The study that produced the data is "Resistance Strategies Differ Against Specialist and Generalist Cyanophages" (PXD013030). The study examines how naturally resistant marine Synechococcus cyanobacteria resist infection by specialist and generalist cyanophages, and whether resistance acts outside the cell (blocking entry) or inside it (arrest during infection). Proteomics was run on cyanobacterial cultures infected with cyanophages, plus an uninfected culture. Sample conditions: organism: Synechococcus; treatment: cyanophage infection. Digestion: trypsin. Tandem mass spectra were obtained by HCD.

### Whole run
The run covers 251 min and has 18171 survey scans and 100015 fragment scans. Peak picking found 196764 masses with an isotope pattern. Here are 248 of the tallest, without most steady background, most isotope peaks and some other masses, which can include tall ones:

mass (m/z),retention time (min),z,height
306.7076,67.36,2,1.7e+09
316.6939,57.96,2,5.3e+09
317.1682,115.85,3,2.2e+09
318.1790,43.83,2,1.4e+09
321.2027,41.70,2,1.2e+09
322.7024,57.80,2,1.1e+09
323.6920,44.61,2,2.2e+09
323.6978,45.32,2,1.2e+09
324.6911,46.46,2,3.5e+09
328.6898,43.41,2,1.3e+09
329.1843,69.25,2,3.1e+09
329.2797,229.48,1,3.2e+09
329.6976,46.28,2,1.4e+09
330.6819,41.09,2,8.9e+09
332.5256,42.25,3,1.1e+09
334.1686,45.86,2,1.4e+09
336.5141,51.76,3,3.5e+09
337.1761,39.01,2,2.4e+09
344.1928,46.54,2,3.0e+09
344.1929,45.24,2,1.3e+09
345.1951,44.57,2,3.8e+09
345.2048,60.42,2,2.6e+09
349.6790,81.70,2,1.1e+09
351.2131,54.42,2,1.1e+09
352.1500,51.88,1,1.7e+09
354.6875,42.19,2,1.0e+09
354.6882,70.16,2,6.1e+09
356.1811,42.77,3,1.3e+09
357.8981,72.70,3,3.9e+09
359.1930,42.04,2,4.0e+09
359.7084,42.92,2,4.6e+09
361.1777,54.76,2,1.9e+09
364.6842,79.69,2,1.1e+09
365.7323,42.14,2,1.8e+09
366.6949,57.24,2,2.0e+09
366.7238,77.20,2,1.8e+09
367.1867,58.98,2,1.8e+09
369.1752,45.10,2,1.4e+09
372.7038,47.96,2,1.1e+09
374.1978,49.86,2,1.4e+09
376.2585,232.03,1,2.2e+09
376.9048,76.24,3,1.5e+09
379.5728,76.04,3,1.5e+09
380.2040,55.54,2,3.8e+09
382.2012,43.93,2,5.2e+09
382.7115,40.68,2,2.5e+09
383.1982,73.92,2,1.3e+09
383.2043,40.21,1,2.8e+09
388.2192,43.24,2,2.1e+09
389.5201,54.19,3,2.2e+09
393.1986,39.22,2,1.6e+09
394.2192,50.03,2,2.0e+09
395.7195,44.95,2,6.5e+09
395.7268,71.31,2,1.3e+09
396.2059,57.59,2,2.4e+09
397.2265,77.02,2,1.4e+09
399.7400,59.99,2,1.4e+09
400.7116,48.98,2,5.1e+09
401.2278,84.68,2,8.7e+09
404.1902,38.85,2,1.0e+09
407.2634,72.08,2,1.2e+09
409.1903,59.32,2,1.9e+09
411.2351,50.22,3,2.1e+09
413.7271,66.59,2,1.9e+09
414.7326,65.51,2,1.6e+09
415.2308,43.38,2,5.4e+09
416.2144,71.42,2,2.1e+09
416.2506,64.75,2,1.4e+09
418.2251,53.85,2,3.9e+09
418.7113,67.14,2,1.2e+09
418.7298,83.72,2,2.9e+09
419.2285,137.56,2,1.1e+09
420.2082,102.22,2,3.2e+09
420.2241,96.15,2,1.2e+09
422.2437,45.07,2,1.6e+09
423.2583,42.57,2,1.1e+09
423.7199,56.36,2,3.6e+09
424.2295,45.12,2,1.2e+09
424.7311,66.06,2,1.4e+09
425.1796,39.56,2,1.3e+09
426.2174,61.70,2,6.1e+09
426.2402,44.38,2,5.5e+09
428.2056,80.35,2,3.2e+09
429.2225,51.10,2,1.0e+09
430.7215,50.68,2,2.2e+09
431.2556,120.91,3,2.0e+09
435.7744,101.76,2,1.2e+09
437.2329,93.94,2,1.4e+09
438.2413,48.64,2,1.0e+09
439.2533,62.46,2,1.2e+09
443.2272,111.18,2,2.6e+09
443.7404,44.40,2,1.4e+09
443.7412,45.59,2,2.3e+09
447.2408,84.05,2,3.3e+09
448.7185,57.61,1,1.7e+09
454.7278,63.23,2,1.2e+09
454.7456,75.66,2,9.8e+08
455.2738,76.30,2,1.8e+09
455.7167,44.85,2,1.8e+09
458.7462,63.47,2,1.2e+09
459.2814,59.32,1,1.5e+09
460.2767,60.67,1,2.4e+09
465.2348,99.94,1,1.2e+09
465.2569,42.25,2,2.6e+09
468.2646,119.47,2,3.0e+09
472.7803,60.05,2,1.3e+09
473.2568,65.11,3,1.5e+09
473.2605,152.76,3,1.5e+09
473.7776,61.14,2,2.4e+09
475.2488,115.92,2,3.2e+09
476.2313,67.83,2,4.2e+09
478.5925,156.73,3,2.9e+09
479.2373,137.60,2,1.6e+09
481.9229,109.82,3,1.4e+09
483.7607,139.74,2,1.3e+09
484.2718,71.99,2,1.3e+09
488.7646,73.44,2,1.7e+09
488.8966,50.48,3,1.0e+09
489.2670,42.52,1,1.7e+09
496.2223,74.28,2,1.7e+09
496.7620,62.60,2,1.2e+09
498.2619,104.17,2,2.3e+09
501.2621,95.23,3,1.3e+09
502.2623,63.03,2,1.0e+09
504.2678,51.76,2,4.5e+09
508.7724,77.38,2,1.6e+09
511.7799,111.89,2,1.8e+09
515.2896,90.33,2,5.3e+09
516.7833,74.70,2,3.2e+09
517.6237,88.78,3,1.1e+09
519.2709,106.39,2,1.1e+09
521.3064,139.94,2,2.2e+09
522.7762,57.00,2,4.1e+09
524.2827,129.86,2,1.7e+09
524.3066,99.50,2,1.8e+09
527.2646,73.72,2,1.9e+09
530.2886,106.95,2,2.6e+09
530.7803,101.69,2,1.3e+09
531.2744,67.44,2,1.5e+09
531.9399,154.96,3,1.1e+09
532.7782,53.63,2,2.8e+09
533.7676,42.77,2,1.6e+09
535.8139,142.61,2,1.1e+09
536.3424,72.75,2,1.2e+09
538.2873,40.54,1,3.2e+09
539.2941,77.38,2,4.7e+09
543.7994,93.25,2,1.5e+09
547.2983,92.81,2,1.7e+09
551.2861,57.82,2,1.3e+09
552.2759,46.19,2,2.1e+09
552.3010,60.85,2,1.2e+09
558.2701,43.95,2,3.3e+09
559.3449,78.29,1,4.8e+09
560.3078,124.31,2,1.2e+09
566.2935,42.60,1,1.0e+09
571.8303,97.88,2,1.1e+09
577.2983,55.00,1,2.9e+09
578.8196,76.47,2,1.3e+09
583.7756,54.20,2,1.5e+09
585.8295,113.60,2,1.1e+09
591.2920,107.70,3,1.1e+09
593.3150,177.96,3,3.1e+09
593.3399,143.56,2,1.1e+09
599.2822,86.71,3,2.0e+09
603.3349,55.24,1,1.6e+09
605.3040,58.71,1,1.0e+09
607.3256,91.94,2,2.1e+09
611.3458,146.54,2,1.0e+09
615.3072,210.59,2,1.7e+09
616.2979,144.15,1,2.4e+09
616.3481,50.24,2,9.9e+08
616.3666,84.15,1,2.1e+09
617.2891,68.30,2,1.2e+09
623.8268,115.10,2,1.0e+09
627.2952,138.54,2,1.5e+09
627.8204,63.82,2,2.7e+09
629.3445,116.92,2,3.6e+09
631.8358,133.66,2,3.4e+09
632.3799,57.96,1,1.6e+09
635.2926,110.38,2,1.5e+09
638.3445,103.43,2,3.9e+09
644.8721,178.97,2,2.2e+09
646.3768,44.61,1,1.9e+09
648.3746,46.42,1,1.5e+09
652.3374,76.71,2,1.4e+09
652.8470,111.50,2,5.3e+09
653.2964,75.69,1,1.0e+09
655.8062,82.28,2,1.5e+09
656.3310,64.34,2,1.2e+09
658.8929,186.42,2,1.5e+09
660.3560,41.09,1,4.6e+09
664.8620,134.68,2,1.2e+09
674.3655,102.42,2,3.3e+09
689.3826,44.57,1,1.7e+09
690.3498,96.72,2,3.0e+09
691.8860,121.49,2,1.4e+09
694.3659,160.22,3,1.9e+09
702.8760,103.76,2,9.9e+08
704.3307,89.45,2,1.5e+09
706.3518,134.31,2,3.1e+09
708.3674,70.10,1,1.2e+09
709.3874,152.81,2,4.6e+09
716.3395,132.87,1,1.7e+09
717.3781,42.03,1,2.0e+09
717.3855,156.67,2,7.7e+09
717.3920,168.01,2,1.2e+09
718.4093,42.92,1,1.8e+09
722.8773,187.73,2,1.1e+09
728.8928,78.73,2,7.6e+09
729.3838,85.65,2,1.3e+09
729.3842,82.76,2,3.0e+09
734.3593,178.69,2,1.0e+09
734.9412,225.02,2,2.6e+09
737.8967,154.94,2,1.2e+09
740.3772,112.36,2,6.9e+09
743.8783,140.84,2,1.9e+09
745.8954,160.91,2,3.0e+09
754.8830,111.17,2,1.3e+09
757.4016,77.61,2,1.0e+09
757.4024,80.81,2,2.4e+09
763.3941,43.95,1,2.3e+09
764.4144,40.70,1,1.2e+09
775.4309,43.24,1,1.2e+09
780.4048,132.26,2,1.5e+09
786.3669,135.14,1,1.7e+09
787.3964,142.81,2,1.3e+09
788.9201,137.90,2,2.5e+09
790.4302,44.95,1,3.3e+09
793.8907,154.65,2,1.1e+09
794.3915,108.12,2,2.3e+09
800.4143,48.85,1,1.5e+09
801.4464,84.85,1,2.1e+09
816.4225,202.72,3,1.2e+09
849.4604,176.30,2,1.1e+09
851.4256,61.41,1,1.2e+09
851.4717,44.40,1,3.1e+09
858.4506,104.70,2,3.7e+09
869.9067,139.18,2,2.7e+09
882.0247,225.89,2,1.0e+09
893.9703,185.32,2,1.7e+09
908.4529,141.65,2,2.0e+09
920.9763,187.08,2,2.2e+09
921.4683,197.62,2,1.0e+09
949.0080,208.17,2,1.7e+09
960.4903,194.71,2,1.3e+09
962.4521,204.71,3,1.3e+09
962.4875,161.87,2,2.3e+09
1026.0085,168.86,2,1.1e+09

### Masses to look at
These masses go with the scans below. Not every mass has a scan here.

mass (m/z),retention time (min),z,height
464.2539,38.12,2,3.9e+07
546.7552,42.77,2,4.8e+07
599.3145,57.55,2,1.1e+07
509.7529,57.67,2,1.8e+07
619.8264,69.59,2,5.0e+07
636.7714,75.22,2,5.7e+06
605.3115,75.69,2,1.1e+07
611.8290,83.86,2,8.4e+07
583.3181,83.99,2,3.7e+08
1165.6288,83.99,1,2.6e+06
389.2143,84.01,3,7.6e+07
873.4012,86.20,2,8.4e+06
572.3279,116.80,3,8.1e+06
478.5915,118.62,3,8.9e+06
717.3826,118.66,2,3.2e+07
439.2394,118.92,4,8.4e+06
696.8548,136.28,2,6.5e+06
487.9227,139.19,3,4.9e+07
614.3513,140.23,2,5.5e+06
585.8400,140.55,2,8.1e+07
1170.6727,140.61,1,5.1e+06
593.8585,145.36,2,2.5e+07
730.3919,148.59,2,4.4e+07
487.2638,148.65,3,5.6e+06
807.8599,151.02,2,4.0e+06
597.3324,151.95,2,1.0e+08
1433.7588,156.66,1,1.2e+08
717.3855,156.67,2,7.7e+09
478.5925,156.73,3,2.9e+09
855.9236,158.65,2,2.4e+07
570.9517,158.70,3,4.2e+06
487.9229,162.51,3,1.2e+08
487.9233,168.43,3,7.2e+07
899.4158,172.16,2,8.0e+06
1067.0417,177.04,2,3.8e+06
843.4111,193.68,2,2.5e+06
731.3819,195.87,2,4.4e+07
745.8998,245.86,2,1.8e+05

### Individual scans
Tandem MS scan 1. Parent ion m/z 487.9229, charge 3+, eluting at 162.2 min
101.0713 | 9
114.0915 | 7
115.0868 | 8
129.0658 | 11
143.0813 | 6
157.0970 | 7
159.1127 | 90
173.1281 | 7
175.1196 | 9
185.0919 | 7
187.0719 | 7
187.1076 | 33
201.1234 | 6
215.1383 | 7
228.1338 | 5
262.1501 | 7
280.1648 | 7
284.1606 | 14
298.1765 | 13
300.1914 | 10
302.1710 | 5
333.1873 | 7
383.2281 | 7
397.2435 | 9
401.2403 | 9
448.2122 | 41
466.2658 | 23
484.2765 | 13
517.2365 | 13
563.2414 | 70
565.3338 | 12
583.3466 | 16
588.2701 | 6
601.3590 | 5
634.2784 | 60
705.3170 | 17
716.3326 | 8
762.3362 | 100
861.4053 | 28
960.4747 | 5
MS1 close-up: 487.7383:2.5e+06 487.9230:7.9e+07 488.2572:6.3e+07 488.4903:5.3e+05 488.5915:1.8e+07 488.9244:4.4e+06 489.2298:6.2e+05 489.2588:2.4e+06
Marked peaks:
- 762.3362: y8+
- 159.1127: a2+
- 563.2414: y5+
- 634.2784: y6+
- 448.2122: y4+
- 187.1076: b2+
- 861.4053: y9+
- 705.3170: y7+
- 583.3466: b6-H2O+
- 284.1606: int. TTV-H2O
- 484.2765: b5-H2O+
- 129.0658: int. GA
- 300.1914: b3+
- 401.2403: b4+
- 101.0713: int. GA-CO
- 175.1196: y1+
- 115.0868: int. AA-CO
- 157.0970: int. VG
- 215.1383: int. IT
- 173.1281: int. TV-CO
- 187.0719: int. AD
- 383.2281: b4-H2O+
- 262.1501: y2+
- 333.1873: y3+
- 143.0813: int. AA
- 201.1234: int. TV
- 601.3590: b6+
- 302.1710: int. TTV
- 960.4747: y10+
- 228.1338: int. VGA
Call: SVITTVVGAADS(fo)ASR 0.90

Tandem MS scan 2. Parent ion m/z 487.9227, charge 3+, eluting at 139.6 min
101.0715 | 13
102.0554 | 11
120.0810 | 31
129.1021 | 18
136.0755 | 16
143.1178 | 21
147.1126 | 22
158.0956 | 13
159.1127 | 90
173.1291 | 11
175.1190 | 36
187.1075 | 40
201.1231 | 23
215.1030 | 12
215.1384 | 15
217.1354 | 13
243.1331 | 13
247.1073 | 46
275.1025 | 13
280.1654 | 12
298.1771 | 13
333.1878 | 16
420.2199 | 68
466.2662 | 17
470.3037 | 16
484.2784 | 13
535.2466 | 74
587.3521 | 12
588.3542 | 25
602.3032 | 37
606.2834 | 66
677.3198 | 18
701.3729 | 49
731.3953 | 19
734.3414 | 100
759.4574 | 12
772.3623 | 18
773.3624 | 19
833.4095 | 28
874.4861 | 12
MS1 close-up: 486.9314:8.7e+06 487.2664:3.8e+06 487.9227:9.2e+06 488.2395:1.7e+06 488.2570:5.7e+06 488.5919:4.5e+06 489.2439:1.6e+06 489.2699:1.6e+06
Marked peaks:
- 734.3414: y8+
- 159.1127: a2+
- 535.2466: y5+
- 420.2199: y4+
- 606.2834: y6+
- 187.1075: b2+
- 175.1190: y1+
- 833.4095: y9+
- 677.3198: y7+
- 333.1878: y3+
- 215.1384: int. IT
Call: SVITT(fo)VVGAADSASR 0.30; SVIT(fo)TVVGAADSASR 0.25; S(fo)VITTVVGAADSASR 0.25
Too few site-determining ions to place the modification firmly.

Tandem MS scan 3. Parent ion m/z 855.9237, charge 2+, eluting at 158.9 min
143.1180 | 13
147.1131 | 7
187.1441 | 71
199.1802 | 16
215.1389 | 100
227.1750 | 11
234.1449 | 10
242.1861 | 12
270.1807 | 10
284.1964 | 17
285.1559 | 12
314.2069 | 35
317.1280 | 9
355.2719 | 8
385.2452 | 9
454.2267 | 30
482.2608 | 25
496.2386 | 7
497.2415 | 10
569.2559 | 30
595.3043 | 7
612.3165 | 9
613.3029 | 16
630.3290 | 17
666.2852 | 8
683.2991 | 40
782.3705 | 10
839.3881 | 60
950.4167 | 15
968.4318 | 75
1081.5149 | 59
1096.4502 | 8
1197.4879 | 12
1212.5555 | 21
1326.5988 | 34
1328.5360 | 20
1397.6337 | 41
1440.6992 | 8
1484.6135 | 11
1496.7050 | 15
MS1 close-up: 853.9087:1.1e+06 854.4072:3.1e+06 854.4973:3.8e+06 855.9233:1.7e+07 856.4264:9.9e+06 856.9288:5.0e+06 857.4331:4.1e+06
Marked peaks:
- 215.1389: b2+
- 968.4318: y9+
- 187.1441: a2+
- 839.3881: y8+
- 1081.5149: y10+
- 1397.6337: y13+
- 683.2991: y6+
- 314.2069: b3+
- 1326.5988: y12+
- 569.2559: y5+
- 454.2267: y4+
- 482.2608: b5-NH3+
- 1212.5555: y11+
- 630.3290: b6+
- 284.1964: int. LVA
- 613.3029: b6-NH3+
- 950.4167: y9-H2O+
- 1496.7050: y14+
- 285.1559: int. VAN
- 782.3705: y7+
- 234.1449: y2+
- 612.3165: b6-H2O+
- 385.2452: b4+
- 317.1280: int. ANM
- 147.1131: y1+
Call: TLVANMIEGVNN(deam)GYSK 0.99

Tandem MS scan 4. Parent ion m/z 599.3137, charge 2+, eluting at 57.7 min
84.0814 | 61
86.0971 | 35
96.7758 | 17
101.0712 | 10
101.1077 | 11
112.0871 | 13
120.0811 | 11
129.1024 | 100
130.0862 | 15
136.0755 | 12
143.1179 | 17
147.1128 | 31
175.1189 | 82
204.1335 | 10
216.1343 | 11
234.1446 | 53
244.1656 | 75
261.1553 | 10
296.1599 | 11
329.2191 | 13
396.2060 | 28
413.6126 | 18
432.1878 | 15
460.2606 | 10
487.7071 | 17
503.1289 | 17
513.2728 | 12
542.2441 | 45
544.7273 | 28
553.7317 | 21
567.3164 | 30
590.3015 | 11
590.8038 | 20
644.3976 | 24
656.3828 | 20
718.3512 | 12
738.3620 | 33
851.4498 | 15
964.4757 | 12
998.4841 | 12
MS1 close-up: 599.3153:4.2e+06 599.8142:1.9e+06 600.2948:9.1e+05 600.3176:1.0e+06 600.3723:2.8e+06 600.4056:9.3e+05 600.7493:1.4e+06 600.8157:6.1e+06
Marked peaks: none made
Call: no confident match

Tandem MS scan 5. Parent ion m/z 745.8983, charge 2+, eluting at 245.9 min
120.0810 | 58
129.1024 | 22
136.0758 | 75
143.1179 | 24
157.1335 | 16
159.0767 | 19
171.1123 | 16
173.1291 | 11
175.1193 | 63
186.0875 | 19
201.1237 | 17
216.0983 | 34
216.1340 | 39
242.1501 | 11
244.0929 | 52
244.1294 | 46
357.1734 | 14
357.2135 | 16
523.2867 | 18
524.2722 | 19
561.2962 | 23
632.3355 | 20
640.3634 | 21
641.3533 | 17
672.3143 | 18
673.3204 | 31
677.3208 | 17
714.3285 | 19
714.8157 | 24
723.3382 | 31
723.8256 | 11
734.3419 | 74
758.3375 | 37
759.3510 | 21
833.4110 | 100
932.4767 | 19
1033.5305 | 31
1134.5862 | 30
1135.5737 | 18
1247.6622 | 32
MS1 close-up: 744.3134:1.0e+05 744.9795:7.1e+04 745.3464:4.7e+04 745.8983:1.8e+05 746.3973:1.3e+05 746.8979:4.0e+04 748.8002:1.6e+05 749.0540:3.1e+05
Marked peaks:
- 833.4110: y9+
- 734.3419: y8+
- 175.1193: y1+
- 244.1294: b2+
- 216.1340: a2+
- 1247.6622: y13+
- 1033.5305: y11+
- 1134.5862: y12+
- 640.3634: b6-H2O+
- 932.4767: y10+
- 159.0767: int. SA
- 201.1237: int. TV
- 677.3208: y7+
- 357.2135: b3+
- 173.1291: int. TV-CO
Call: (cam)-SVITTVVGAADSASR 0.60

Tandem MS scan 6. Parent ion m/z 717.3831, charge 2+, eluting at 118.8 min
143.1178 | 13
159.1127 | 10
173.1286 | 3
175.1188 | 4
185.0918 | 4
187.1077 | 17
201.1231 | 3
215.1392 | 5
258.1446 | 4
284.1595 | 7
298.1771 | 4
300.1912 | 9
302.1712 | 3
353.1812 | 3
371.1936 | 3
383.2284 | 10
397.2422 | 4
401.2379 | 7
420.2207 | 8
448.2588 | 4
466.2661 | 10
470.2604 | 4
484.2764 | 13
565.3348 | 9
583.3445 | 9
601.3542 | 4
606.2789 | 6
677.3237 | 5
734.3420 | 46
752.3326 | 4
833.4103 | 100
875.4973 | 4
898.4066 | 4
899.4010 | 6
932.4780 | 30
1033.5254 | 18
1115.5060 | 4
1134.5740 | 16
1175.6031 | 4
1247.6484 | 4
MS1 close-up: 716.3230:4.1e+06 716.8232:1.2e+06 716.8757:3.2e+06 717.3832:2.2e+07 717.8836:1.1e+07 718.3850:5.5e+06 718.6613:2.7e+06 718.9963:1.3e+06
Relative to scan 1, this peptide measures about 28.00 Da lighter. Recurring here: that scan's b2+, b3+, b4+, b6+ and y1+. Shifted by that mass: that scan's y4+ to 420.2207, y6+ to 606.2789, y7+ to 677.3237, y8+ to 734.3420, y9+ to 833.4103.
Marked peaks:
- 833.4103: y9+
- 734.3420: y8+
- 932.4780: y10+
- 1033.5254: y11+
- 187.1077: b2+
- 1134.5740: y12+
- 484.2764: b5-H2O+
- 383.2284: b4-H2O+
- 159.1127: a2+
- 300.1912: b3+
- 583.3445: b6-H2O+
- 420.2207: y4+
- 401.2379: b4+
- 284.1595: int. TTV-H2O
- 606.2789: y6+
- 677.3237: y7+
- 215.1392: int. IT
- 601.3542: b6+
- 175.1188: y1+
- 1247.6484: y13+
- 302.1712: int. TTV
- 173.1286: int. TV-CO
- 201.1231: int. TV
Call: SVITTVVGAADSASR 0.99

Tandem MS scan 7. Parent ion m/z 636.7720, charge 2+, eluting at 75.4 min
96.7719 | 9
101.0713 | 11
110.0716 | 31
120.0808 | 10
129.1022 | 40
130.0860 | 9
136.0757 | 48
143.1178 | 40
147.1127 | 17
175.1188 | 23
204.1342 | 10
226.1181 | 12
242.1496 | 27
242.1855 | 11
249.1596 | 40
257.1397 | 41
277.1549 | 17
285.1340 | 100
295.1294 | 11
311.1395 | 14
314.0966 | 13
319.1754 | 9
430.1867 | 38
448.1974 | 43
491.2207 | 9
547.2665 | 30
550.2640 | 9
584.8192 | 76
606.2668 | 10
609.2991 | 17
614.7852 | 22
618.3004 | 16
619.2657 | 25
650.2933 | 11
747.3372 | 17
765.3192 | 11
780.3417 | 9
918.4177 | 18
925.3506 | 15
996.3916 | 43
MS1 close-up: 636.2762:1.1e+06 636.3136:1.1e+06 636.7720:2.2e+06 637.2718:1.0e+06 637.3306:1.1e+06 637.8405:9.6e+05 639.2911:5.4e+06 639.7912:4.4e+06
Marked peaks:
- 136.0757: Y immonium
- 996.3916: y8+
- 249.1596: a2+
- 175.1188: y1+
- 277.1549: b2+
- 925.3506: y7+
- 101.0713: Q immonium
- 765.3192: y6+
- 650.2933: y5+
Call: YLAC(cam)DSEMQR 0.99

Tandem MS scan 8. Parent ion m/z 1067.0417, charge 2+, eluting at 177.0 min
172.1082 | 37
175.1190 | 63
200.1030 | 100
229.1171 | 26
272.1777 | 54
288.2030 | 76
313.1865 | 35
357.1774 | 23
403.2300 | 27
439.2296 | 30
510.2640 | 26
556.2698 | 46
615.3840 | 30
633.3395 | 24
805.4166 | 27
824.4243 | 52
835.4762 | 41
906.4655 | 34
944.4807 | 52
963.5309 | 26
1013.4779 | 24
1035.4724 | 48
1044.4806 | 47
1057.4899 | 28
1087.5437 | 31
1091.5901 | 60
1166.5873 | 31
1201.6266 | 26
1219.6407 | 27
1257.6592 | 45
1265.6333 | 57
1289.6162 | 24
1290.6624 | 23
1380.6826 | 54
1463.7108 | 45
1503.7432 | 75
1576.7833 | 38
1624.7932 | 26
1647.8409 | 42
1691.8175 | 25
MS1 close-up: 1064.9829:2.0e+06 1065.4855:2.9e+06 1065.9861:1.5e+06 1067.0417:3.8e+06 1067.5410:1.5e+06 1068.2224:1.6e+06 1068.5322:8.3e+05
Marked peaks:
- 175.1190: y1+
- 1380.6826: y14+
- 272.1777: a2+
- 824.4243: y17++
- 1647.8409: y17+
- 906.4655: y10+
- 1166.5873: y12+
- 805.4166: y9+
Call: WIADPAVDVM(ox)ITSGGTGLTGR 0.90

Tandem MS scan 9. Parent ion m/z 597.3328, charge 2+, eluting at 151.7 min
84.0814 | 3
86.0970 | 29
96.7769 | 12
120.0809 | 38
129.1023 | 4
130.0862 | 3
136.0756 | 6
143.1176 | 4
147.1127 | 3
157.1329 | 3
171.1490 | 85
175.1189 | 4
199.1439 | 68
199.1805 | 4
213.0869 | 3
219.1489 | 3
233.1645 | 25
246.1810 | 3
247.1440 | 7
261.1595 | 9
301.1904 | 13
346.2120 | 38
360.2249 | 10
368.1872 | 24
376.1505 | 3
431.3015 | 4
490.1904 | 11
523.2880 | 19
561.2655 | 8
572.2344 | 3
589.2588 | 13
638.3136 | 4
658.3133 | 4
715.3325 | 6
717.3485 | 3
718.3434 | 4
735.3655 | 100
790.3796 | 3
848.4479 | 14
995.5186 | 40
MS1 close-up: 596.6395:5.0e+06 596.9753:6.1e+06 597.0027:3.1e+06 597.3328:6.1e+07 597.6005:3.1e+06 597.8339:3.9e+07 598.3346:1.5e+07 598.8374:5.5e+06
Marked peaks:
- 735.3655: y6+
- 171.1490: a2+
- 199.1439: b2+
- 995.5186: y8+
- 120.0809: F immonium
- 346.2120: b3+
- 86.0970: L/I immonium
- 233.1645: int. FL-CO
- 368.1872: y6++
- 523.2880: y4+
- 848.4479: y7+
- 589.2588: int. PDYNV
- 490.1904: int. PDYN
- 360.2249: y3+
- 261.1595: int. FL
- 247.1440: int. VF
- 136.0756: Y immonium
- 129.1023: y1-H2O+
- 718.3434: y6-NH3+
- 638.3136: y5+
- 213.0869: int. PD
- 219.1489: int. VF-CO
- 376.1505: int. PDY
- 84.0814: K-NH3 immonium
- 147.1127: y1+
- 130.0862: y1-NH3+
- 246.1810: y2+
Call: VVFLPDYNVK 0.99

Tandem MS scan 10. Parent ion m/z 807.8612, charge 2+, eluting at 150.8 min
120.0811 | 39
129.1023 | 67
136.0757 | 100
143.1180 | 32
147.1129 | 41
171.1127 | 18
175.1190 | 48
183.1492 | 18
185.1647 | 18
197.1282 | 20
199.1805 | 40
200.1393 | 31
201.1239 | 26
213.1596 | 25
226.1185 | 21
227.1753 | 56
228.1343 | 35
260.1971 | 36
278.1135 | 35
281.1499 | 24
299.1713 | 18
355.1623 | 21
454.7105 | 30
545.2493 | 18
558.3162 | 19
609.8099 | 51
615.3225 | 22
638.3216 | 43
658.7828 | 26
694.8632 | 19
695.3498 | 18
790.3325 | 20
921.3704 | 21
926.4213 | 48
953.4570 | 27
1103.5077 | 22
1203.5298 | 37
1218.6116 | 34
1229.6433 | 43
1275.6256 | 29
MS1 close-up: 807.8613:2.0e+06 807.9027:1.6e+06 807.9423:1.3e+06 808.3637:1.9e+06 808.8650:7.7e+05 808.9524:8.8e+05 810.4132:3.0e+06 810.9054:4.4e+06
Marked peaks:
- 136.0757: Y immonium
- 926.4213: b9+
- 1203.5298: b11+
- 228.1343: b2+
- 200.1393: a2+
- 281.1499: y2+
- 355.1623: int. PQE
- 299.1713: b3+
Call: QVADPQESAYNMVY 0.70

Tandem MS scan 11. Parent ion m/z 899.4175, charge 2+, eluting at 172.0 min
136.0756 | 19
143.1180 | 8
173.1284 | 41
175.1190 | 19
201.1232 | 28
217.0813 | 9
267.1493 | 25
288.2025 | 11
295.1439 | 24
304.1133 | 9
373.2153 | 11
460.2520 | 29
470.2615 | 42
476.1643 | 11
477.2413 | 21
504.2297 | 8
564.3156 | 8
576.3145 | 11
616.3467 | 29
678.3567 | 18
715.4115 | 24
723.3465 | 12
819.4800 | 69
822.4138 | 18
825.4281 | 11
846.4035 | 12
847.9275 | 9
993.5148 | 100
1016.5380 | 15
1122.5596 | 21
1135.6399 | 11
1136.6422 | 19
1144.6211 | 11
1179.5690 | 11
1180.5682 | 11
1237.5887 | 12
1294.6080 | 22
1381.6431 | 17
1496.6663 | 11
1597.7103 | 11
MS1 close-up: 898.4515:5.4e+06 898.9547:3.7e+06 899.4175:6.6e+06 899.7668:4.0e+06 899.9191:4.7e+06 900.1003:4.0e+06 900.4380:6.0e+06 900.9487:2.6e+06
Marked peaks:
- 993.5148: y8+
- 173.1284: a2+
- 201.1232: b2+
- 1294.6080: y11+
- 1122.5596: y9+
- 175.1190: y1+
- 678.3567: y5+
- 1381.6431: y12+
- 1237.5887: y10+
- 825.4281: y6+
- 1496.6663: y13+
- 288.2025: y2+
- 1597.7103: y14+
- 217.0813: int. TD
- 304.1133: int. TDS
- 504.2297: b5+
- 564.3156: y4+
Call: SITDSGDEPAFNFEIR 0.99
Further peaks fit a co-eluting peptide: LSSSELDEIVM(ox)VGGSTR (2+, m/z 898.45): y5+ 477.2413, y6+ 576.3145, y7+ 723.3465, y8+ 822.4138, y11+ 1179.5690

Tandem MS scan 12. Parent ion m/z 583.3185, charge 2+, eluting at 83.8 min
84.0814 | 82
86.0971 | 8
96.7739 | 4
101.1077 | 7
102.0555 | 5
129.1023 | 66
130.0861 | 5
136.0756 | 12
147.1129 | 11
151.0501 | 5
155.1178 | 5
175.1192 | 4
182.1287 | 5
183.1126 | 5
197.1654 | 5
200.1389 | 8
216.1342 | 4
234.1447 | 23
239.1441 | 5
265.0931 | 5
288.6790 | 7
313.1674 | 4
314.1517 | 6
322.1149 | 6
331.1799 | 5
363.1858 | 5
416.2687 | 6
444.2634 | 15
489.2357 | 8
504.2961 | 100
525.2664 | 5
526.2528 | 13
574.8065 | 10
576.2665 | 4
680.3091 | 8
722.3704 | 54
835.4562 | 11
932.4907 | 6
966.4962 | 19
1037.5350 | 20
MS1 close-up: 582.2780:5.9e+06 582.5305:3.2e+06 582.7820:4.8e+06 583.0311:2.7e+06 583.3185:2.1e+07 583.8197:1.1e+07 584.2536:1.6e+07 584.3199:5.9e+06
Marked peaks:
- 84.0814: K-NH3 immonium
- 129.1023: y1-H2O+
- 722.3704: y6+
- 234.1447: y2+
- 1037.5350: y9+
- 966.4962: y8+
- 444.2634: b4+
- 526.2528: y4+
- 136.0756: Y immonium
- 147.1129: y1+
- 835.4562: y7+
- 574.8065: prec-NH3++
- 200.1389: b2+
- 489.2357: int. PVYE
- 86.0971: L/I immonium
- 101.1077: a1+
- 932.4907: b8+
- 314.1517: b3-NH3+
- 416.2687: a4+
- 102.0555: E immonium
- 331.1799: b3+
- 183.1126: b2-NH3+
- 182.1287: b2-H2O+
- 130.0861: y1-NH3+
- 363.1858: y3+
- 576.2665: int. PVYES
- 216.1342: y2-H2O+
Call: KAMLPVYESK 0.99

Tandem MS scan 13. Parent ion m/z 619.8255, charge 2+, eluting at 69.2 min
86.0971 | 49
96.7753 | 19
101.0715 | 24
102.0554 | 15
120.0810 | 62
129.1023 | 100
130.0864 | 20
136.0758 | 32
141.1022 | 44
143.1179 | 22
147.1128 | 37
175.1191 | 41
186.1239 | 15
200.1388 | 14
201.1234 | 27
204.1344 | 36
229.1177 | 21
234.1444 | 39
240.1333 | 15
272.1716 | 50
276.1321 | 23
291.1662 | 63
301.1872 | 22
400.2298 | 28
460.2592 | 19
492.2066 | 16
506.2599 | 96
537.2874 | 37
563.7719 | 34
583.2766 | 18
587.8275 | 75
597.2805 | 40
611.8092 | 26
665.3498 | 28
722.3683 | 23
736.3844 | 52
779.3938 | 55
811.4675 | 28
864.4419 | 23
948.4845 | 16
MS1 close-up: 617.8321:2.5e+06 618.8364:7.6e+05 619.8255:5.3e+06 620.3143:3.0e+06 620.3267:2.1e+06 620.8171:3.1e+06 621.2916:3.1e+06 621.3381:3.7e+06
Marked peaks:
- 587.8275: prec-CH4SO++
- 291.1662: y2+
- 779.3938: y6+
- 86.0971: L/I immonium
- 204.1344: y1+
- 136.0758: Y immonium
- 460.2592: b4+
- 583.2766: y4+
- 948.4845: b8+
- 186.1239: y1-H2O+
- 102.0554: E immonium
- 200.1388: b2+
Call: KAM(ox)LPVYESK(cam) 0.35; KAM(ox)LPVYE(cam)SK 0.25
Too few site-determining ions to place the modification firmly.

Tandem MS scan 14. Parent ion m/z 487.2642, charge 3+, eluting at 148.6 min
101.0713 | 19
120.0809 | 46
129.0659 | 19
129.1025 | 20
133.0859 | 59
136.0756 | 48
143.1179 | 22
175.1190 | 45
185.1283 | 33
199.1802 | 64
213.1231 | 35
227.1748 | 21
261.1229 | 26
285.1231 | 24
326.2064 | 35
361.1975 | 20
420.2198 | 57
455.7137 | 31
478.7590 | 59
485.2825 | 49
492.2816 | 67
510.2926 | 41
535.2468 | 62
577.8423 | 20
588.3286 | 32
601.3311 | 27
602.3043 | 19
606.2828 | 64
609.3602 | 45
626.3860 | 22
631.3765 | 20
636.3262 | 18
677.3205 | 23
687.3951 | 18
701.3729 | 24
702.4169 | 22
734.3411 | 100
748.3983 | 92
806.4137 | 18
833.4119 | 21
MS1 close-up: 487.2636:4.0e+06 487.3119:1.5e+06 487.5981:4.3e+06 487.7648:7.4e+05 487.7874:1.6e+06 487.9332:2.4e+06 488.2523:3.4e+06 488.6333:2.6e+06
Against scan 6, the neutral mass is about 26.02 Da heavier. Shared peaks include scan 6's y1+, y4+, y6+, y7+, y8+ and y9+. Moved by the same mass: that scan's b2+ to 213.1231, b3+ to 326.2064.
Marked peaks:
- 734.3411: y8+
- 606.2828: y6+
- 535.2468: y5+
- 420.2198: y4+
- 175.1190: y1+
- 609.3602: b6-H2O+
- 510.2926: b5-H2O+
- 213.1231: b2+
- 326.2064: b3+
- 185.1283: a2+
- 677.3205: y7+
- 833.4119: y9+
Call: (+26)-SVITTVVGAADSASR 0.80

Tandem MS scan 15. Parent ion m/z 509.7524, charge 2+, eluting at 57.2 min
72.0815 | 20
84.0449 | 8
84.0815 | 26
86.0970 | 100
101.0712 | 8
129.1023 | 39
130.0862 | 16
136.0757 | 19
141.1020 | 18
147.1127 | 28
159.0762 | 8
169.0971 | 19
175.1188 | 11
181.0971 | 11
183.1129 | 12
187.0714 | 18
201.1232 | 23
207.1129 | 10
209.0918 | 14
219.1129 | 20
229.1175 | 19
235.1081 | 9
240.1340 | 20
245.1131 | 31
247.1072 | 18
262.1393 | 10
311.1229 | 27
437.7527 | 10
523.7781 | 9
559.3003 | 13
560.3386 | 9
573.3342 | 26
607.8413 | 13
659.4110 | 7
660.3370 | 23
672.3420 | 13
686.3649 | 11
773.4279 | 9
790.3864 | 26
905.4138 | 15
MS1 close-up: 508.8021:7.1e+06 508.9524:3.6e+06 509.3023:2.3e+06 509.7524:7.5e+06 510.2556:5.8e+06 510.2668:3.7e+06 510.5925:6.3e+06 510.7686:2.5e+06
Marked peaks:
- 86.0970: L/I immonium
- 129.1023: y1-H2O+
- 147.1127: y1+
- 573.3342: y6+
- 790.3864: y8+
- 84.0815: K-NH3 immonium
- 201.1232: a2+
- 229.1175: b2+
- 130.0862: y1-NH3+
- 905.4138: y9+
- 101.0712: Q immonium
- 84.0449: Q-NH3 immonium
Call: LDGC(cam)GGAQLK 0.90

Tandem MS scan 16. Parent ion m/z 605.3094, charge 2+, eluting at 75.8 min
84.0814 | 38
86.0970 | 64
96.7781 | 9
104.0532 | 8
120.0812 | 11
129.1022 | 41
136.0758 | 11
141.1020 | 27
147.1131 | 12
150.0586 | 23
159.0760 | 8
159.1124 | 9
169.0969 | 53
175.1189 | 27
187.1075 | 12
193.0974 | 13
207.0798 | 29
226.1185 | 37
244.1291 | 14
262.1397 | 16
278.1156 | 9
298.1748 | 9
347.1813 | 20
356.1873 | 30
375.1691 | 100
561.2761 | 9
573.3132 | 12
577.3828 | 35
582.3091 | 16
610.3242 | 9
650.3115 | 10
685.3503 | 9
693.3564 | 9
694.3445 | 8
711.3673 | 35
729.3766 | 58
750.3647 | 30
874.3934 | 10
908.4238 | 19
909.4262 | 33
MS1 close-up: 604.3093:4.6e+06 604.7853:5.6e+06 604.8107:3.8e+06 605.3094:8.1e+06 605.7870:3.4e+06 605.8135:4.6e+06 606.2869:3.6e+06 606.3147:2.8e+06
Marked peaks:
- 86.0970: L/I immonium
- 129.1022: y1-H2O+
- 84.0814: K-NH3 immonium
- 750.3647: y6+
- 347.1813: b3+
- 262.1397: y2+
- 244.1291: y2-H2O+
- 147.1131: y1+
- 573.3132: prec-CH4SO++
- 136.0758: Y immonium
- 104.0532: M immonium
Call: KAM(ox)LPVYES(fo)K 0.40

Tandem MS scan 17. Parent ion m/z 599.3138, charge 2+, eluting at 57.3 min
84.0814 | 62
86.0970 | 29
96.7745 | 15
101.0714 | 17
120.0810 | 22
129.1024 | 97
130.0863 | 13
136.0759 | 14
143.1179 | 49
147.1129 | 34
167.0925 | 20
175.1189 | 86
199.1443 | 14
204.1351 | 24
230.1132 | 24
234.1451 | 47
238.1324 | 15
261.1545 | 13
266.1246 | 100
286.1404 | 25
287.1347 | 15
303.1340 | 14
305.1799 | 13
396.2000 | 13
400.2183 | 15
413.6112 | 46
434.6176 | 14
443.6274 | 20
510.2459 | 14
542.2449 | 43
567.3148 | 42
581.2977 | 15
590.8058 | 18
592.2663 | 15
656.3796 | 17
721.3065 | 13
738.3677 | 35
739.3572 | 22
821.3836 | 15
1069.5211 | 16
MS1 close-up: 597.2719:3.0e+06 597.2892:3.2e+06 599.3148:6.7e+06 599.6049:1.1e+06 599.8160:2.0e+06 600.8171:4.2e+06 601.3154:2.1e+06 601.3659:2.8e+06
Marked peaks: none made
Call: no confident match

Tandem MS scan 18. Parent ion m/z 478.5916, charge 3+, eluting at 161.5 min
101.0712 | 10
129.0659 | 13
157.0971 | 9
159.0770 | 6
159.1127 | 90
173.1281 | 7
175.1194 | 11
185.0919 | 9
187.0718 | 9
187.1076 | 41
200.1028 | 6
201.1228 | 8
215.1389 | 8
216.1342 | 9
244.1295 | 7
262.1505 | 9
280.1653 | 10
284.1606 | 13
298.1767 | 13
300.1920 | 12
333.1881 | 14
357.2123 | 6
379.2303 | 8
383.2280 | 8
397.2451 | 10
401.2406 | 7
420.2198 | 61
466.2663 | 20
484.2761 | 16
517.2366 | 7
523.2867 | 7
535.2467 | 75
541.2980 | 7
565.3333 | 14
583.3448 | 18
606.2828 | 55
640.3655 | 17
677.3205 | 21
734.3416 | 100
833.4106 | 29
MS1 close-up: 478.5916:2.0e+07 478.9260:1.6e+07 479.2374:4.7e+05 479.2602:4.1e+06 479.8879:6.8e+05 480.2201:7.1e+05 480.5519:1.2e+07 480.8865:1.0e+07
Same neutral mass as scan 6, at another charge, but 43 min later. Recurring here: that scan's b3+, b4+, y1+, y4+, y6+, y7+, y8+ and y9+.
Marked peaks:
- 734.3416: y8+
- 159.1127: a2+
- 535.2467: y5+
- 420.2198: y4+
- 606.2828: y6+
- 187.1076: b2+
- 833.4106: y9+
- 677.3205: y7+
- 583.3448: b6-H2O+
- 484.2761: b5-H2O+
- 333.1881: y3+
- 129.0659: int. GA
- 300.1920: b3+
- 175.1194: y1+
- 101.0712: int. GA-CO
- 187.0718: int. AD
- 157.0971: int. VG
- 262.1505: y2+
- 201.1228: int. TV
- 215.1389: int. IT
- 383.2280: b4-H2O+
- 401.2406: b4+
- 173.1281: int. TV-CO
- 517.2366: y5-H2O+
- 159.0770: int. SA
- 357.2123: int. TVVG
- 200.1028: int. GAA
Call: SVITTVVGAADSASR 0.99

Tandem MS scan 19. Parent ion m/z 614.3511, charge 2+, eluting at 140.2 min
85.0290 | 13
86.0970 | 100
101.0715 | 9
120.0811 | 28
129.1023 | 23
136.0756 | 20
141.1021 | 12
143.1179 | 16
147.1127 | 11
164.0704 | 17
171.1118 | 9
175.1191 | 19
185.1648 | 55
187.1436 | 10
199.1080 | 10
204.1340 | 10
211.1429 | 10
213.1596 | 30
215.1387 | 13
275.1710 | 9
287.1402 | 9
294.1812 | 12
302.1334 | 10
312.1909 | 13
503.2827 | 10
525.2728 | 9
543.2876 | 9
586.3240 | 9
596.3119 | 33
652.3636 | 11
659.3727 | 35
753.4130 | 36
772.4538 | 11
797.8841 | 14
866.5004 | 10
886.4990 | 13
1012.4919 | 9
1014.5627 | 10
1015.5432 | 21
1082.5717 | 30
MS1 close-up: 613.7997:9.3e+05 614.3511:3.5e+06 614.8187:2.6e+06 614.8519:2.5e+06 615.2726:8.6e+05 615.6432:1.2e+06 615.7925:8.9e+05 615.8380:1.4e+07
Marked peaks:
- 86.0970: L/I immonium
- 185.1648: a2+
- 659.3727: y6+
- 213.1596: b2+
- 129.1023: y1-H2O+
- 1015.5432: y9+
- 886.4990: y8+
- 147.1127: y1+
- 772.4538: y7+
- 503.2827: y4+
Call: VLENLGVD(cam)LAK 0.45; VLENLGVDLAK(cam) 0.10
Too few site-determining ions to place the modification firmly.

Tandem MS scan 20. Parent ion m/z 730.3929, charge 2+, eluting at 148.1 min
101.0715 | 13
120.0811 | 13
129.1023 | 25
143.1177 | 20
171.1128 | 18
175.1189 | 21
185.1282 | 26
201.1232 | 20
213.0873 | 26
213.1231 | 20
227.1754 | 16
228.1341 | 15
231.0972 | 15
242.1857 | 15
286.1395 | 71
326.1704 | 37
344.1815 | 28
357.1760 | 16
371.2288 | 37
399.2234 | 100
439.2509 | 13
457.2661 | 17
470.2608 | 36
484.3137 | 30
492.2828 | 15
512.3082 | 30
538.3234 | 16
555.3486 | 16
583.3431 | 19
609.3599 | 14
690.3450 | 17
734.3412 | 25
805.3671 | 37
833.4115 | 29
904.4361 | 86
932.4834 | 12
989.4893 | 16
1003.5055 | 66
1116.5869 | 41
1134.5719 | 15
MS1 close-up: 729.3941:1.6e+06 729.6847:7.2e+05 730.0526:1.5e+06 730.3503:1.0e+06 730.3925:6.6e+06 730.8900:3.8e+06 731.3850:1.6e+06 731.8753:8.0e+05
Marked peaks:
- 904.4361: y8+
- 1003.5055: y9+
- 1116.5869: y10+
- 805.3671: y7+
- 326.1704: b3-H2O+
- 344.1815: b3+
- 213.0873: b2-H2O+
- 175.1189: y1+
- 457.2661: b4+
- 690.3450: y6+
- 538.3234: b5-H2O+
- 231.0972: b2+
- 439.2509: b4-H2O+
Call: ETILVVDDEASIR 0.90

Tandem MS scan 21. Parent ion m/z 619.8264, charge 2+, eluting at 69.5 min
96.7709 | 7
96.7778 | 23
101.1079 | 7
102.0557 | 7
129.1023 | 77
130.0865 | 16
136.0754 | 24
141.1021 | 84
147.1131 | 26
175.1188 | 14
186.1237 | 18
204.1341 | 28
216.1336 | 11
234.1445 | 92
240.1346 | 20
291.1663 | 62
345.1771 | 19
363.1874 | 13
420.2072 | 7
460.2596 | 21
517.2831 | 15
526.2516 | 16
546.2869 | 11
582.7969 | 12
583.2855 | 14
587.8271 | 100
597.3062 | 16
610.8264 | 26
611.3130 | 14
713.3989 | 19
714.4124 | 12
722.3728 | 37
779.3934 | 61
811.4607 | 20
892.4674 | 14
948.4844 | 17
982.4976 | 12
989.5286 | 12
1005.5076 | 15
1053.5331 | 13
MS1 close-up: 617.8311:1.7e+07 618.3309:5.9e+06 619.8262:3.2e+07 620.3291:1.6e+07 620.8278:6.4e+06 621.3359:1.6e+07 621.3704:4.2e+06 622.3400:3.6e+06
Compared with scan 12, this peptide measures about 73.02 Da heavier. Recurring here: that scan's y1+, y2+, y3+, y4+ and y6+. Moved by the same mass: that scan's b4+ to 517.2831, b8+ to 1005.5076.
Marked peaks:
- 587.8271: prec-CH4SO++
- 234.1445: y2+
- 129.1023: y1-H2O+
- 722.3728: y6+
- 147.1131: y1+
- 610.8264: prec-H2O++
- 136.0754: Y immonium
- 240.1346: b2-NH3+
- 713.3989: b6+
- 345.1771: y3-H2O+
- 186.1237: b1+
- 526.2516: y4+
- 597.3062: b5-NH3+
- 130.0865: y1-NH3+
- 517.2831: b4+
- 1005.5076: b8+
- 611.3130: prec-NH3++
- 363.1874: y3+
- 1053.5331: y9+
- 982.4976: y8+
- 989.5286: y9-CH4SO+
- 216.1336: y2-H2O+
- 102.0557: E immonium
- 101.1079: K immonium
Call: (cam)-KAM(ox)LPVYESK 0.50; K(cam)AM(ox)LPVYESK 0.40
Too few site-determining ions to place the modification firmly.

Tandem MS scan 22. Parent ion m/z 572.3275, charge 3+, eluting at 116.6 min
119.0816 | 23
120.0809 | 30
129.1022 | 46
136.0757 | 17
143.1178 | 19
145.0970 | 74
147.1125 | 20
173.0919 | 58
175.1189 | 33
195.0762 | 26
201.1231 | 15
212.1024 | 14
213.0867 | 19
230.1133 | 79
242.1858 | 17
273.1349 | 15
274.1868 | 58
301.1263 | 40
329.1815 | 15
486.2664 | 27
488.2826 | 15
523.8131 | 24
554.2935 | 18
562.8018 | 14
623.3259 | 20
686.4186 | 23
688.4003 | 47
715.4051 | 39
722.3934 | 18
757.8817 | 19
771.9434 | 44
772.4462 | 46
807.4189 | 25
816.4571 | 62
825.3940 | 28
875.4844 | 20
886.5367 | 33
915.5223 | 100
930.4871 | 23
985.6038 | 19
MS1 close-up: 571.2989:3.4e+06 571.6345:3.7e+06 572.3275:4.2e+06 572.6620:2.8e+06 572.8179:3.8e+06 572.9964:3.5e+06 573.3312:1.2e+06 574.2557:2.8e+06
Marked peaks:
- 145.0970: a2+
- 173.0919: b2+
- 772.4462: y14++ isotope
- 129.1022: y1-H2O+
- 771.9434: y14++
- 715.4051: y13++
- 886.5367: y8+
- 686.4186: y6+
- 930.4871: b9+
- 147.1125: y1+
- 985.6038: y9+
- 242.1858: y2-H2O+
Call: TALSNDKVTVQVQALK 0.90
Further peaks fit a co-eluting peptide: TQVQSLLAER (2+, m/z 572.82): y1+ 175.1189, b2+ 230.1133, b3+ 329.1815, y4+ 488.2826, y6+ 688.4003, y7+ 816.4571, y8+ 915.5223

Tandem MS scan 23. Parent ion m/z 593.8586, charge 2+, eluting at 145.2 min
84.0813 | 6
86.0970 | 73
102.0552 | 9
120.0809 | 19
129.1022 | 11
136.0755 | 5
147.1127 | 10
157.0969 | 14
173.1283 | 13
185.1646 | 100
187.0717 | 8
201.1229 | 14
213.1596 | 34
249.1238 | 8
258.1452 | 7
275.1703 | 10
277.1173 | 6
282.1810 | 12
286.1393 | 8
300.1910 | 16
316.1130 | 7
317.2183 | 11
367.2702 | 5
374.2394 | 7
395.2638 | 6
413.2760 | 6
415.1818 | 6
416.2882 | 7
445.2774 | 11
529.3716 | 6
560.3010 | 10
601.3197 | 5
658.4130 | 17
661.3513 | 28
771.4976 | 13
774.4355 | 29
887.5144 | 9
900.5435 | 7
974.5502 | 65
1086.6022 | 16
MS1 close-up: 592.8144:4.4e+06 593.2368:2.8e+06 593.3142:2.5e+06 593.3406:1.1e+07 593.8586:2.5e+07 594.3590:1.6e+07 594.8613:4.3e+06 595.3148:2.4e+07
Marked peaks:
- 185.1646: a2+
- 86.0970: L/I immonium
- 974.5502: y9+
- 213.1596: b2+
- 774.4355: y7+
- 661.3513: y6+
- 300.1910: b3+
- 201.1229: int. IS
- 173.1283: int. IS-CO
- 282.1810: b3-H2O+
- 445.2774: y4+
- 129.1022: y1-H2O+
- 275.1703: y2+
- 147.1127: y1+
- 560.3010: y5+
- 887.5144: y8+
- 187.0717: int. DA
- 258.1452: y2-NH3+
- 374.2394: y3+
- 395.2638: b4-H2O+
- 413.2760: b4+
- 84.0813: K-NH3 immonium
Call: VISLLTDAVQK 0.99
Further peaks fit a co-eluting peptide: VGEEIEIVGIK (2+, m/z 593.34): b2+ 157.0969, b3+ 286.1393, y3+ 317.2183, b4+ 415.1818, y4+ 416.2882, y5+ 529.3716, y6+ 658.4130, y7+ 771.4976, y8+ 900.5435, y10+ 1086.6022

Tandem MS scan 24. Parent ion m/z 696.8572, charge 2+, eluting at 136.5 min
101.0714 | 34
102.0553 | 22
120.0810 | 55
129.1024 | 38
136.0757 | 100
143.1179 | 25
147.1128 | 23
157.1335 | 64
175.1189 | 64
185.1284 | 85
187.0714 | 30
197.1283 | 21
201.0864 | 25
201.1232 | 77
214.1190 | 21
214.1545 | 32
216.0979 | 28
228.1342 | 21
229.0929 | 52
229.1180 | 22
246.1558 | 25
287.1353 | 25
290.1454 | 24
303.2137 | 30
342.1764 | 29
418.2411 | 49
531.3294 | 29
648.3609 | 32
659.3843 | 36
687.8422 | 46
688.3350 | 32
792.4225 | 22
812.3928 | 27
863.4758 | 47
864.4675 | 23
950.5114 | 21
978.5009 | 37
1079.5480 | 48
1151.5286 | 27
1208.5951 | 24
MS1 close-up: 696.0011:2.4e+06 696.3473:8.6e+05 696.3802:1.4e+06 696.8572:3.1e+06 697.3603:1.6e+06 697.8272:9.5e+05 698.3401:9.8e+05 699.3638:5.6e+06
Marked peaks:
- 185.1284: b2+
- 157.1335: a2+
- 175.1189: y1+
- 120.0810: F immonium
- 418.2411: y4+
- 1079.5480: y10+
- 863.4758: y8+
- 978.5009: y9+
- 659.3843: y6+
- 101.0714: Q immonium
- 531.3294: y5+
- 201.0864: int. AE
- 1208.5951: y11+
- 102.0553: E immonium
Call: LAETDGFQLGSVR 0.99

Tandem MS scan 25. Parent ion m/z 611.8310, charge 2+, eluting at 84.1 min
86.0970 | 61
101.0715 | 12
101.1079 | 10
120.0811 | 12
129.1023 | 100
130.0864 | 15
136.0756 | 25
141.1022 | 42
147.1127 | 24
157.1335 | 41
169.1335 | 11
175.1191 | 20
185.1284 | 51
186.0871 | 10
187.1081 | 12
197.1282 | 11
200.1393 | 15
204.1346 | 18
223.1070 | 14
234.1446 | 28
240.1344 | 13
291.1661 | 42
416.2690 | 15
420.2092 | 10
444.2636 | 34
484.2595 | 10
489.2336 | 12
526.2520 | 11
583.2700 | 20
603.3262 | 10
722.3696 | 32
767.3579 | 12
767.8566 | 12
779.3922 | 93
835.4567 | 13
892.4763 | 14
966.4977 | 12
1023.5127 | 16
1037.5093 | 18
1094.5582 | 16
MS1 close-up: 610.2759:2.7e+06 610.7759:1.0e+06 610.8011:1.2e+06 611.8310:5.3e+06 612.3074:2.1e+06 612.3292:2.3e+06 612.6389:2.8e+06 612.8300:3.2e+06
Marked peaks:
- 129.1023: y1-H2O+
- 779.3922: y6+
- 86.0970: L/I immonium
- 444.2636: b4+
- 234.1446: y2+
- 136.0756: Y immonium
- 147.1127: y1+
- 583.2700: y4+
- 1023.5127: y8+
- 1094.5582: y9+
- 416.2690: a4+
- 130.0864: y1-NH3+
- 200.1393: b2+
- 892.4763: y7+
- 169.1335: int. PV-CO
- 197.1282: int. PV
- 420.2092: y3+
- 101.1079: a1+
Call: KAMLPVYE(cam)SK 0.45; KAMLPVYESK(cam) 0.25
Too few site-determining ions to place the modification firmly.

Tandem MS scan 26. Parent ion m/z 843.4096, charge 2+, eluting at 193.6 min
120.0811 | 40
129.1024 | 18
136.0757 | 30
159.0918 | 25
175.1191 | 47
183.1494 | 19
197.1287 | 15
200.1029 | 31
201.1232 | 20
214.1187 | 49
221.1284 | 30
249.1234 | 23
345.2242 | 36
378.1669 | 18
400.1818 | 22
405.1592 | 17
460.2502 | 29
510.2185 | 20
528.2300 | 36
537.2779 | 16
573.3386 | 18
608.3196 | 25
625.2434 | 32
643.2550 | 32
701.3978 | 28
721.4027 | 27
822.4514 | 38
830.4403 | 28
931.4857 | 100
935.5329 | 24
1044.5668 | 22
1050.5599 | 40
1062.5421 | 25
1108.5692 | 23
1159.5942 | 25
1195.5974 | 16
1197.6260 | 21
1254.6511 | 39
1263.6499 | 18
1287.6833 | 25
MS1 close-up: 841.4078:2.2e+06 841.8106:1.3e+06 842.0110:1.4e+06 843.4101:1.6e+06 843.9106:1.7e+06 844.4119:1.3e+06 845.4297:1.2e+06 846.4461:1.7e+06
Marked peaks:
- 175.1191: y1+
- 120.0811: F immonium
- 1050.5599: y9+
- 1254.6511: y11+
- 822.4514: y7+
- 721.4027: y6+
- 608.3196: y5+
- 935.5329: y8+
- 1197.6260: y10+
- 537.2779: y4+
Call: DGTGTGFDLTLANTFR 0.99

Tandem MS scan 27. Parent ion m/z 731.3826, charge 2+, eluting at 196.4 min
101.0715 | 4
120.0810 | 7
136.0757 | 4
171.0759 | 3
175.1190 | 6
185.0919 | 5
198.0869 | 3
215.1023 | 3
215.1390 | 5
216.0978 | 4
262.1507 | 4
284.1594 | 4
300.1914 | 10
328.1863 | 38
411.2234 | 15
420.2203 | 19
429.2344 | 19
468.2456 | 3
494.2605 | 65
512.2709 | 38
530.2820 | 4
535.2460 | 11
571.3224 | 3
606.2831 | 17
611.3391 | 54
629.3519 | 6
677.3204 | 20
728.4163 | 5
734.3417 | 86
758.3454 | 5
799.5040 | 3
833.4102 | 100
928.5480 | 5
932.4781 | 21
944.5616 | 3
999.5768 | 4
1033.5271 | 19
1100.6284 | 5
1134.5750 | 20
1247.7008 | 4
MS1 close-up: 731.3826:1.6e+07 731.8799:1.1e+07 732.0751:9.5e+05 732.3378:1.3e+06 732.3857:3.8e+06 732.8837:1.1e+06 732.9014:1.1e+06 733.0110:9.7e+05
Against scan 18, the neutral mass is about 28.00 Da heavier. Recurring here: scan 18's y1+, y2+, y4+, y5+, y6+, y7+, y8+ and y9+. Moved by the same mass: that scan's b2+ to 215.1023, b3+ to 328.1863, b4+ to 429.2344.
Marked peaks:
- 833.4102: y9+
- 734.3417: y8+
- 611.3391: b6-H2O+
- 512.2709: b5-H2O+
- 328.1863: b3+
- 932.4781: y10+
- 677.3204: y7+
- 1134.5750: y12+
- 420.2203: y4+
- 1033.5271: y11+
- 429.2344: b4+
- 606.2831: y6+
- 411.2234: b4-H2O+
- 535.2460: y5+
- 300.1914: a3+
- 629.3519: b6+
- 175.1190: y1+
- 215.1390: int. IT
- 728.4163: b7+
- 262.1507: y2+
- 530.2820: b5+
- 215.1023: b2+
Call: (fo)-SVITTVVGAADSASR 0.60; S(fo)VITTVVGAADSASR 0.25
Too few site-determining ions to place the modification firmly.

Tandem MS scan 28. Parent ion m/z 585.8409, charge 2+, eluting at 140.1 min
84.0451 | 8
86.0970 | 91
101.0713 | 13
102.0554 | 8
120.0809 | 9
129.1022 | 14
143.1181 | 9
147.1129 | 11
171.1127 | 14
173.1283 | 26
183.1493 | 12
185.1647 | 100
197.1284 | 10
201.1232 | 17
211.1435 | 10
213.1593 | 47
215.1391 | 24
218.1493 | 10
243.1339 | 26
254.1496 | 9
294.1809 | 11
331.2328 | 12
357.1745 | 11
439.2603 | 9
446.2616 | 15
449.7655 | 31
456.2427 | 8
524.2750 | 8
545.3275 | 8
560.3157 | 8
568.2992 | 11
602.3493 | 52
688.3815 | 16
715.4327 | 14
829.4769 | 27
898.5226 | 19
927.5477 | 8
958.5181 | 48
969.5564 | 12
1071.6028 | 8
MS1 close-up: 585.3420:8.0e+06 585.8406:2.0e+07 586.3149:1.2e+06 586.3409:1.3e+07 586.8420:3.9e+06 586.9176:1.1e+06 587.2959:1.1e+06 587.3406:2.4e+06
Marked peaks:
- 185.1647: a2+
- 86.0970: L/I immonium
- 602.3493: y6+
- 958.5181: y9+
- 213.1593: b2+
- 829.4769: y8+
- 243.1339: int. LE
- 215.1391: int. LE-CO
- 201.1232: y2-NH3+
- 446.2616: y4+
- 129.1022: y1-H2O+
- 171.1127: int. LG
- 715.4327: y7+
- 331.2328: y3+
- 147.1129: y1+
- 357.1745: int. LEN
- 218.1493: y2+
- 143.1181: int. LG-CO
- 456.2427: b4+
- 102.0554: E immonium
- 1071.6028: y10+
- 545.3275: y5+
- 84.0451: E-H2O immonium
Call: VLENLGVDLAK 0.99

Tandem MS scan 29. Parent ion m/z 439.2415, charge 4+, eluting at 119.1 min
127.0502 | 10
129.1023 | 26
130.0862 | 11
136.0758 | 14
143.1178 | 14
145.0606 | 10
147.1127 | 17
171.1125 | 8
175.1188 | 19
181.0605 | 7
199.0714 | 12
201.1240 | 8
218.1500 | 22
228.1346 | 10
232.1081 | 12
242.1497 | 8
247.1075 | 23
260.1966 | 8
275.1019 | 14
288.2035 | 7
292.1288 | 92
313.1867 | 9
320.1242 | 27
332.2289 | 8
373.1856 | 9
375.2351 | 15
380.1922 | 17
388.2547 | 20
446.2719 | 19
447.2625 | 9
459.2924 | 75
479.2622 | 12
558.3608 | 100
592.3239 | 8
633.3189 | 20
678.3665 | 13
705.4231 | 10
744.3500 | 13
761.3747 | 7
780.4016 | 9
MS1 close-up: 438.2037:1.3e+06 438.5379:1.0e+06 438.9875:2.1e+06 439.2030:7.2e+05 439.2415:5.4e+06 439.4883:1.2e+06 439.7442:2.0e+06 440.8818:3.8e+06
Marked peaks:
- 129.1023: y1-H2O+
- 633.3189: y6+
- 147.1127: y1+
- 380.1922: b3+
- 678.3665: y13-H2O++
- 744.3500: y7-NH3+
- 479.2622: b4+
- 130.0862: y1-NH3+
- 780.4016: b7+
- 332.2289: y3+
- 761.3747: y7+
Call: LEHVPFGLVQGEDGKK via the M+1 peak 0.90

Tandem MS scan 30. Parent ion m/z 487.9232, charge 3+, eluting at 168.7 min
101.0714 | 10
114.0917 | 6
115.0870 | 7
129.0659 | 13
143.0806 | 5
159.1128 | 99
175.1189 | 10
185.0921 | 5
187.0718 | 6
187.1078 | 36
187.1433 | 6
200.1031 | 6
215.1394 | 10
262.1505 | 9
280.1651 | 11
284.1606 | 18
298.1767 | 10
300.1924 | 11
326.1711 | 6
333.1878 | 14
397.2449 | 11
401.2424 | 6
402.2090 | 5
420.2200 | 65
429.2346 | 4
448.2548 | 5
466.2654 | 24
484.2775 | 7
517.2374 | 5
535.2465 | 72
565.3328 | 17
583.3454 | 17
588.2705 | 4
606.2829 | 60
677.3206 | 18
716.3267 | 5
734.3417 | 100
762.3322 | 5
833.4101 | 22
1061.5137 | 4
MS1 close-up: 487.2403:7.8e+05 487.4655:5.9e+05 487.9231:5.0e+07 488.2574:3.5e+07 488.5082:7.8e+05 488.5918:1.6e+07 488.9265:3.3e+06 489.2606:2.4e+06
Marked peaks:
- 734.3417: y8+
- 159.1128: a2+
- 535.2465: y5+
- 420.2200: y4+
- 606.2829: y6+
- 187.1078: b2+
- 833.4101: y9+
- 677.3206: y7+
- 333.1878: y3+
- 129.0659: int. GA
- 300.1924: b3+
- 175.1189: y1+
- 101.0714: int. GA-CO
- 262.1505: y2+
- 115.0870: int. AA-CO
- 187.0718: int. AD
- 401.2424: a4+
- 200.1031: int. GAA
- 143.0806: int. AA
- 517.2374: y5-H2O+
- 716.3267: y8-H2O+
- 402.2090: y4-H2O+
- 588.2705: y6-H2O+
- 429.2346: b4+
Call: SVIT(fo)TVVGAADSASR 0.40; SVITT(fo)VVGAADSASR 0.35
Too few site-determining ions to place the modification firmly.

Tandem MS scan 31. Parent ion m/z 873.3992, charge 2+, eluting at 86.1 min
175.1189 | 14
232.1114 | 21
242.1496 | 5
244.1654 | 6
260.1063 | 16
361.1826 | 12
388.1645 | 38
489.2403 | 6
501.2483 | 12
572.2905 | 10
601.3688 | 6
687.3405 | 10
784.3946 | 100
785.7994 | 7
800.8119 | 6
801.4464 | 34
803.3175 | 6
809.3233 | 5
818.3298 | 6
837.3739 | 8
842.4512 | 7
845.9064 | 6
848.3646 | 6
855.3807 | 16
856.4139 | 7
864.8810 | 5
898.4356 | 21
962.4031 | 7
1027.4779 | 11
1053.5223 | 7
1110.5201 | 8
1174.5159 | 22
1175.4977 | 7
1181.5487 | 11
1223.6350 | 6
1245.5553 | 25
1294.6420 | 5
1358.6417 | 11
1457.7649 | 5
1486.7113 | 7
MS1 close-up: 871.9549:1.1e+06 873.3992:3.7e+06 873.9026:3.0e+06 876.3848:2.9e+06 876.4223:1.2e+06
Marked peaks:
- 784.3946: y7+
- 388.1645: b3+
- 1245.5553: y11+
- 1174.5159: y10+
- 232.1114: a2+
- 898.4356: y8+
- 260.1063: b2+
- 175.1189: y1+
- 501.2483: b4+
- 361.1826: y3+
- 1181.5487: y11-CH4SO+
- 1027.4779: y9+
- 1358.6417: y12+
- 687.3405: y6+
- 572.2905: b5+
- 1110.5201: y10-CH4SO+
- 1486.7113: y13+
- 962.4031: b8+
- 848.3646: b7+
- 489.2403: y4+
- 1294.6420: y12-CH4SO+
- 864.8810: prec-NH3++
- 242.1496: int. QL
Call: C(cam)VQLAM(ox)ENPPTQGER 0.99

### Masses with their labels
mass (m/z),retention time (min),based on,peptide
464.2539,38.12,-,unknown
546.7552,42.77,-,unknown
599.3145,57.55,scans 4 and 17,unknown
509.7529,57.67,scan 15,LDGC(cam)GGAQLK
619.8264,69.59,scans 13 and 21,(cam)-KAM(ox)LPVYESK (site uncertain)
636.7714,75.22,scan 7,YLAC(cam)DSEMQR
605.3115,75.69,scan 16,KAM(ox)LPVYES(fo)K (only a guess)
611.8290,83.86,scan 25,KAMLPVYE(cam)SK (only a guess)
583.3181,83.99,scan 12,KAMLPVYESK
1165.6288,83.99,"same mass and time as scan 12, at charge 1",KAMLPVYESK
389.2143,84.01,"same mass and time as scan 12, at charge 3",KAMLPVYESK
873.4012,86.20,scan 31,C(cam)VQLAM(ox)ENPPTQGER
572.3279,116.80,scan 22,TALSNDKVTVQVQALK
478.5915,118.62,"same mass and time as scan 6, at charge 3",SVITTVVGAADSASR
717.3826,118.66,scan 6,SVITTVVGAADSASR
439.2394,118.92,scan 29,LEHVPFGLVQGEDGKK via the M+1 peak
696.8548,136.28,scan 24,LAETDGFQLGSVR
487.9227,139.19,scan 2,SVITT(fo)VVGAADSASR (only a guess)
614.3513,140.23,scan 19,VLENLGVD(cam)LAK (only a guess)
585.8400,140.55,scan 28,VLENLGVDLAK
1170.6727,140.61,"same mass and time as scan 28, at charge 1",VLENLGVDLAK
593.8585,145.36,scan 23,VISLLTDAVQK
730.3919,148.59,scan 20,ETILVVDDEASIR
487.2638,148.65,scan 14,(+26)-SVITTVVGAADSASR (uncertain)
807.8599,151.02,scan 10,QVADPQESAYNMVY (uncertain)
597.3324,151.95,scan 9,VVFLPDYNVK
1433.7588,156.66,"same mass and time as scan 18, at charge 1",SVITTVVGAADSASR
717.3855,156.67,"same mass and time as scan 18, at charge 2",SVITTVVGAADSASR
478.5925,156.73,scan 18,SVITTVVGAADSASR
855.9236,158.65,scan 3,TLVANMIEGVNN(deam)GYSK
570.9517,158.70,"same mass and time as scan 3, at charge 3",TLVANMIEGVNN(deam)GYSK
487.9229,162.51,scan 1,SVITTVVGAADS(fo)ASR
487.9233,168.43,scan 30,SVIT(fo)TVVGAADSASR (only a guess)
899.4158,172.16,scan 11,SITDSGDEPAFNFEIR
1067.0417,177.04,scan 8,WIADPAVDVM(ox)ITSGGTGLTGR
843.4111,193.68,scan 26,DGTGTGFDLTLANTFR
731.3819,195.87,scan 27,(fo)-SVITTVVGAADSASR (site uncertain)
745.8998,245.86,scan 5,(cam)-SVITTVVGAADSASR (uncertain)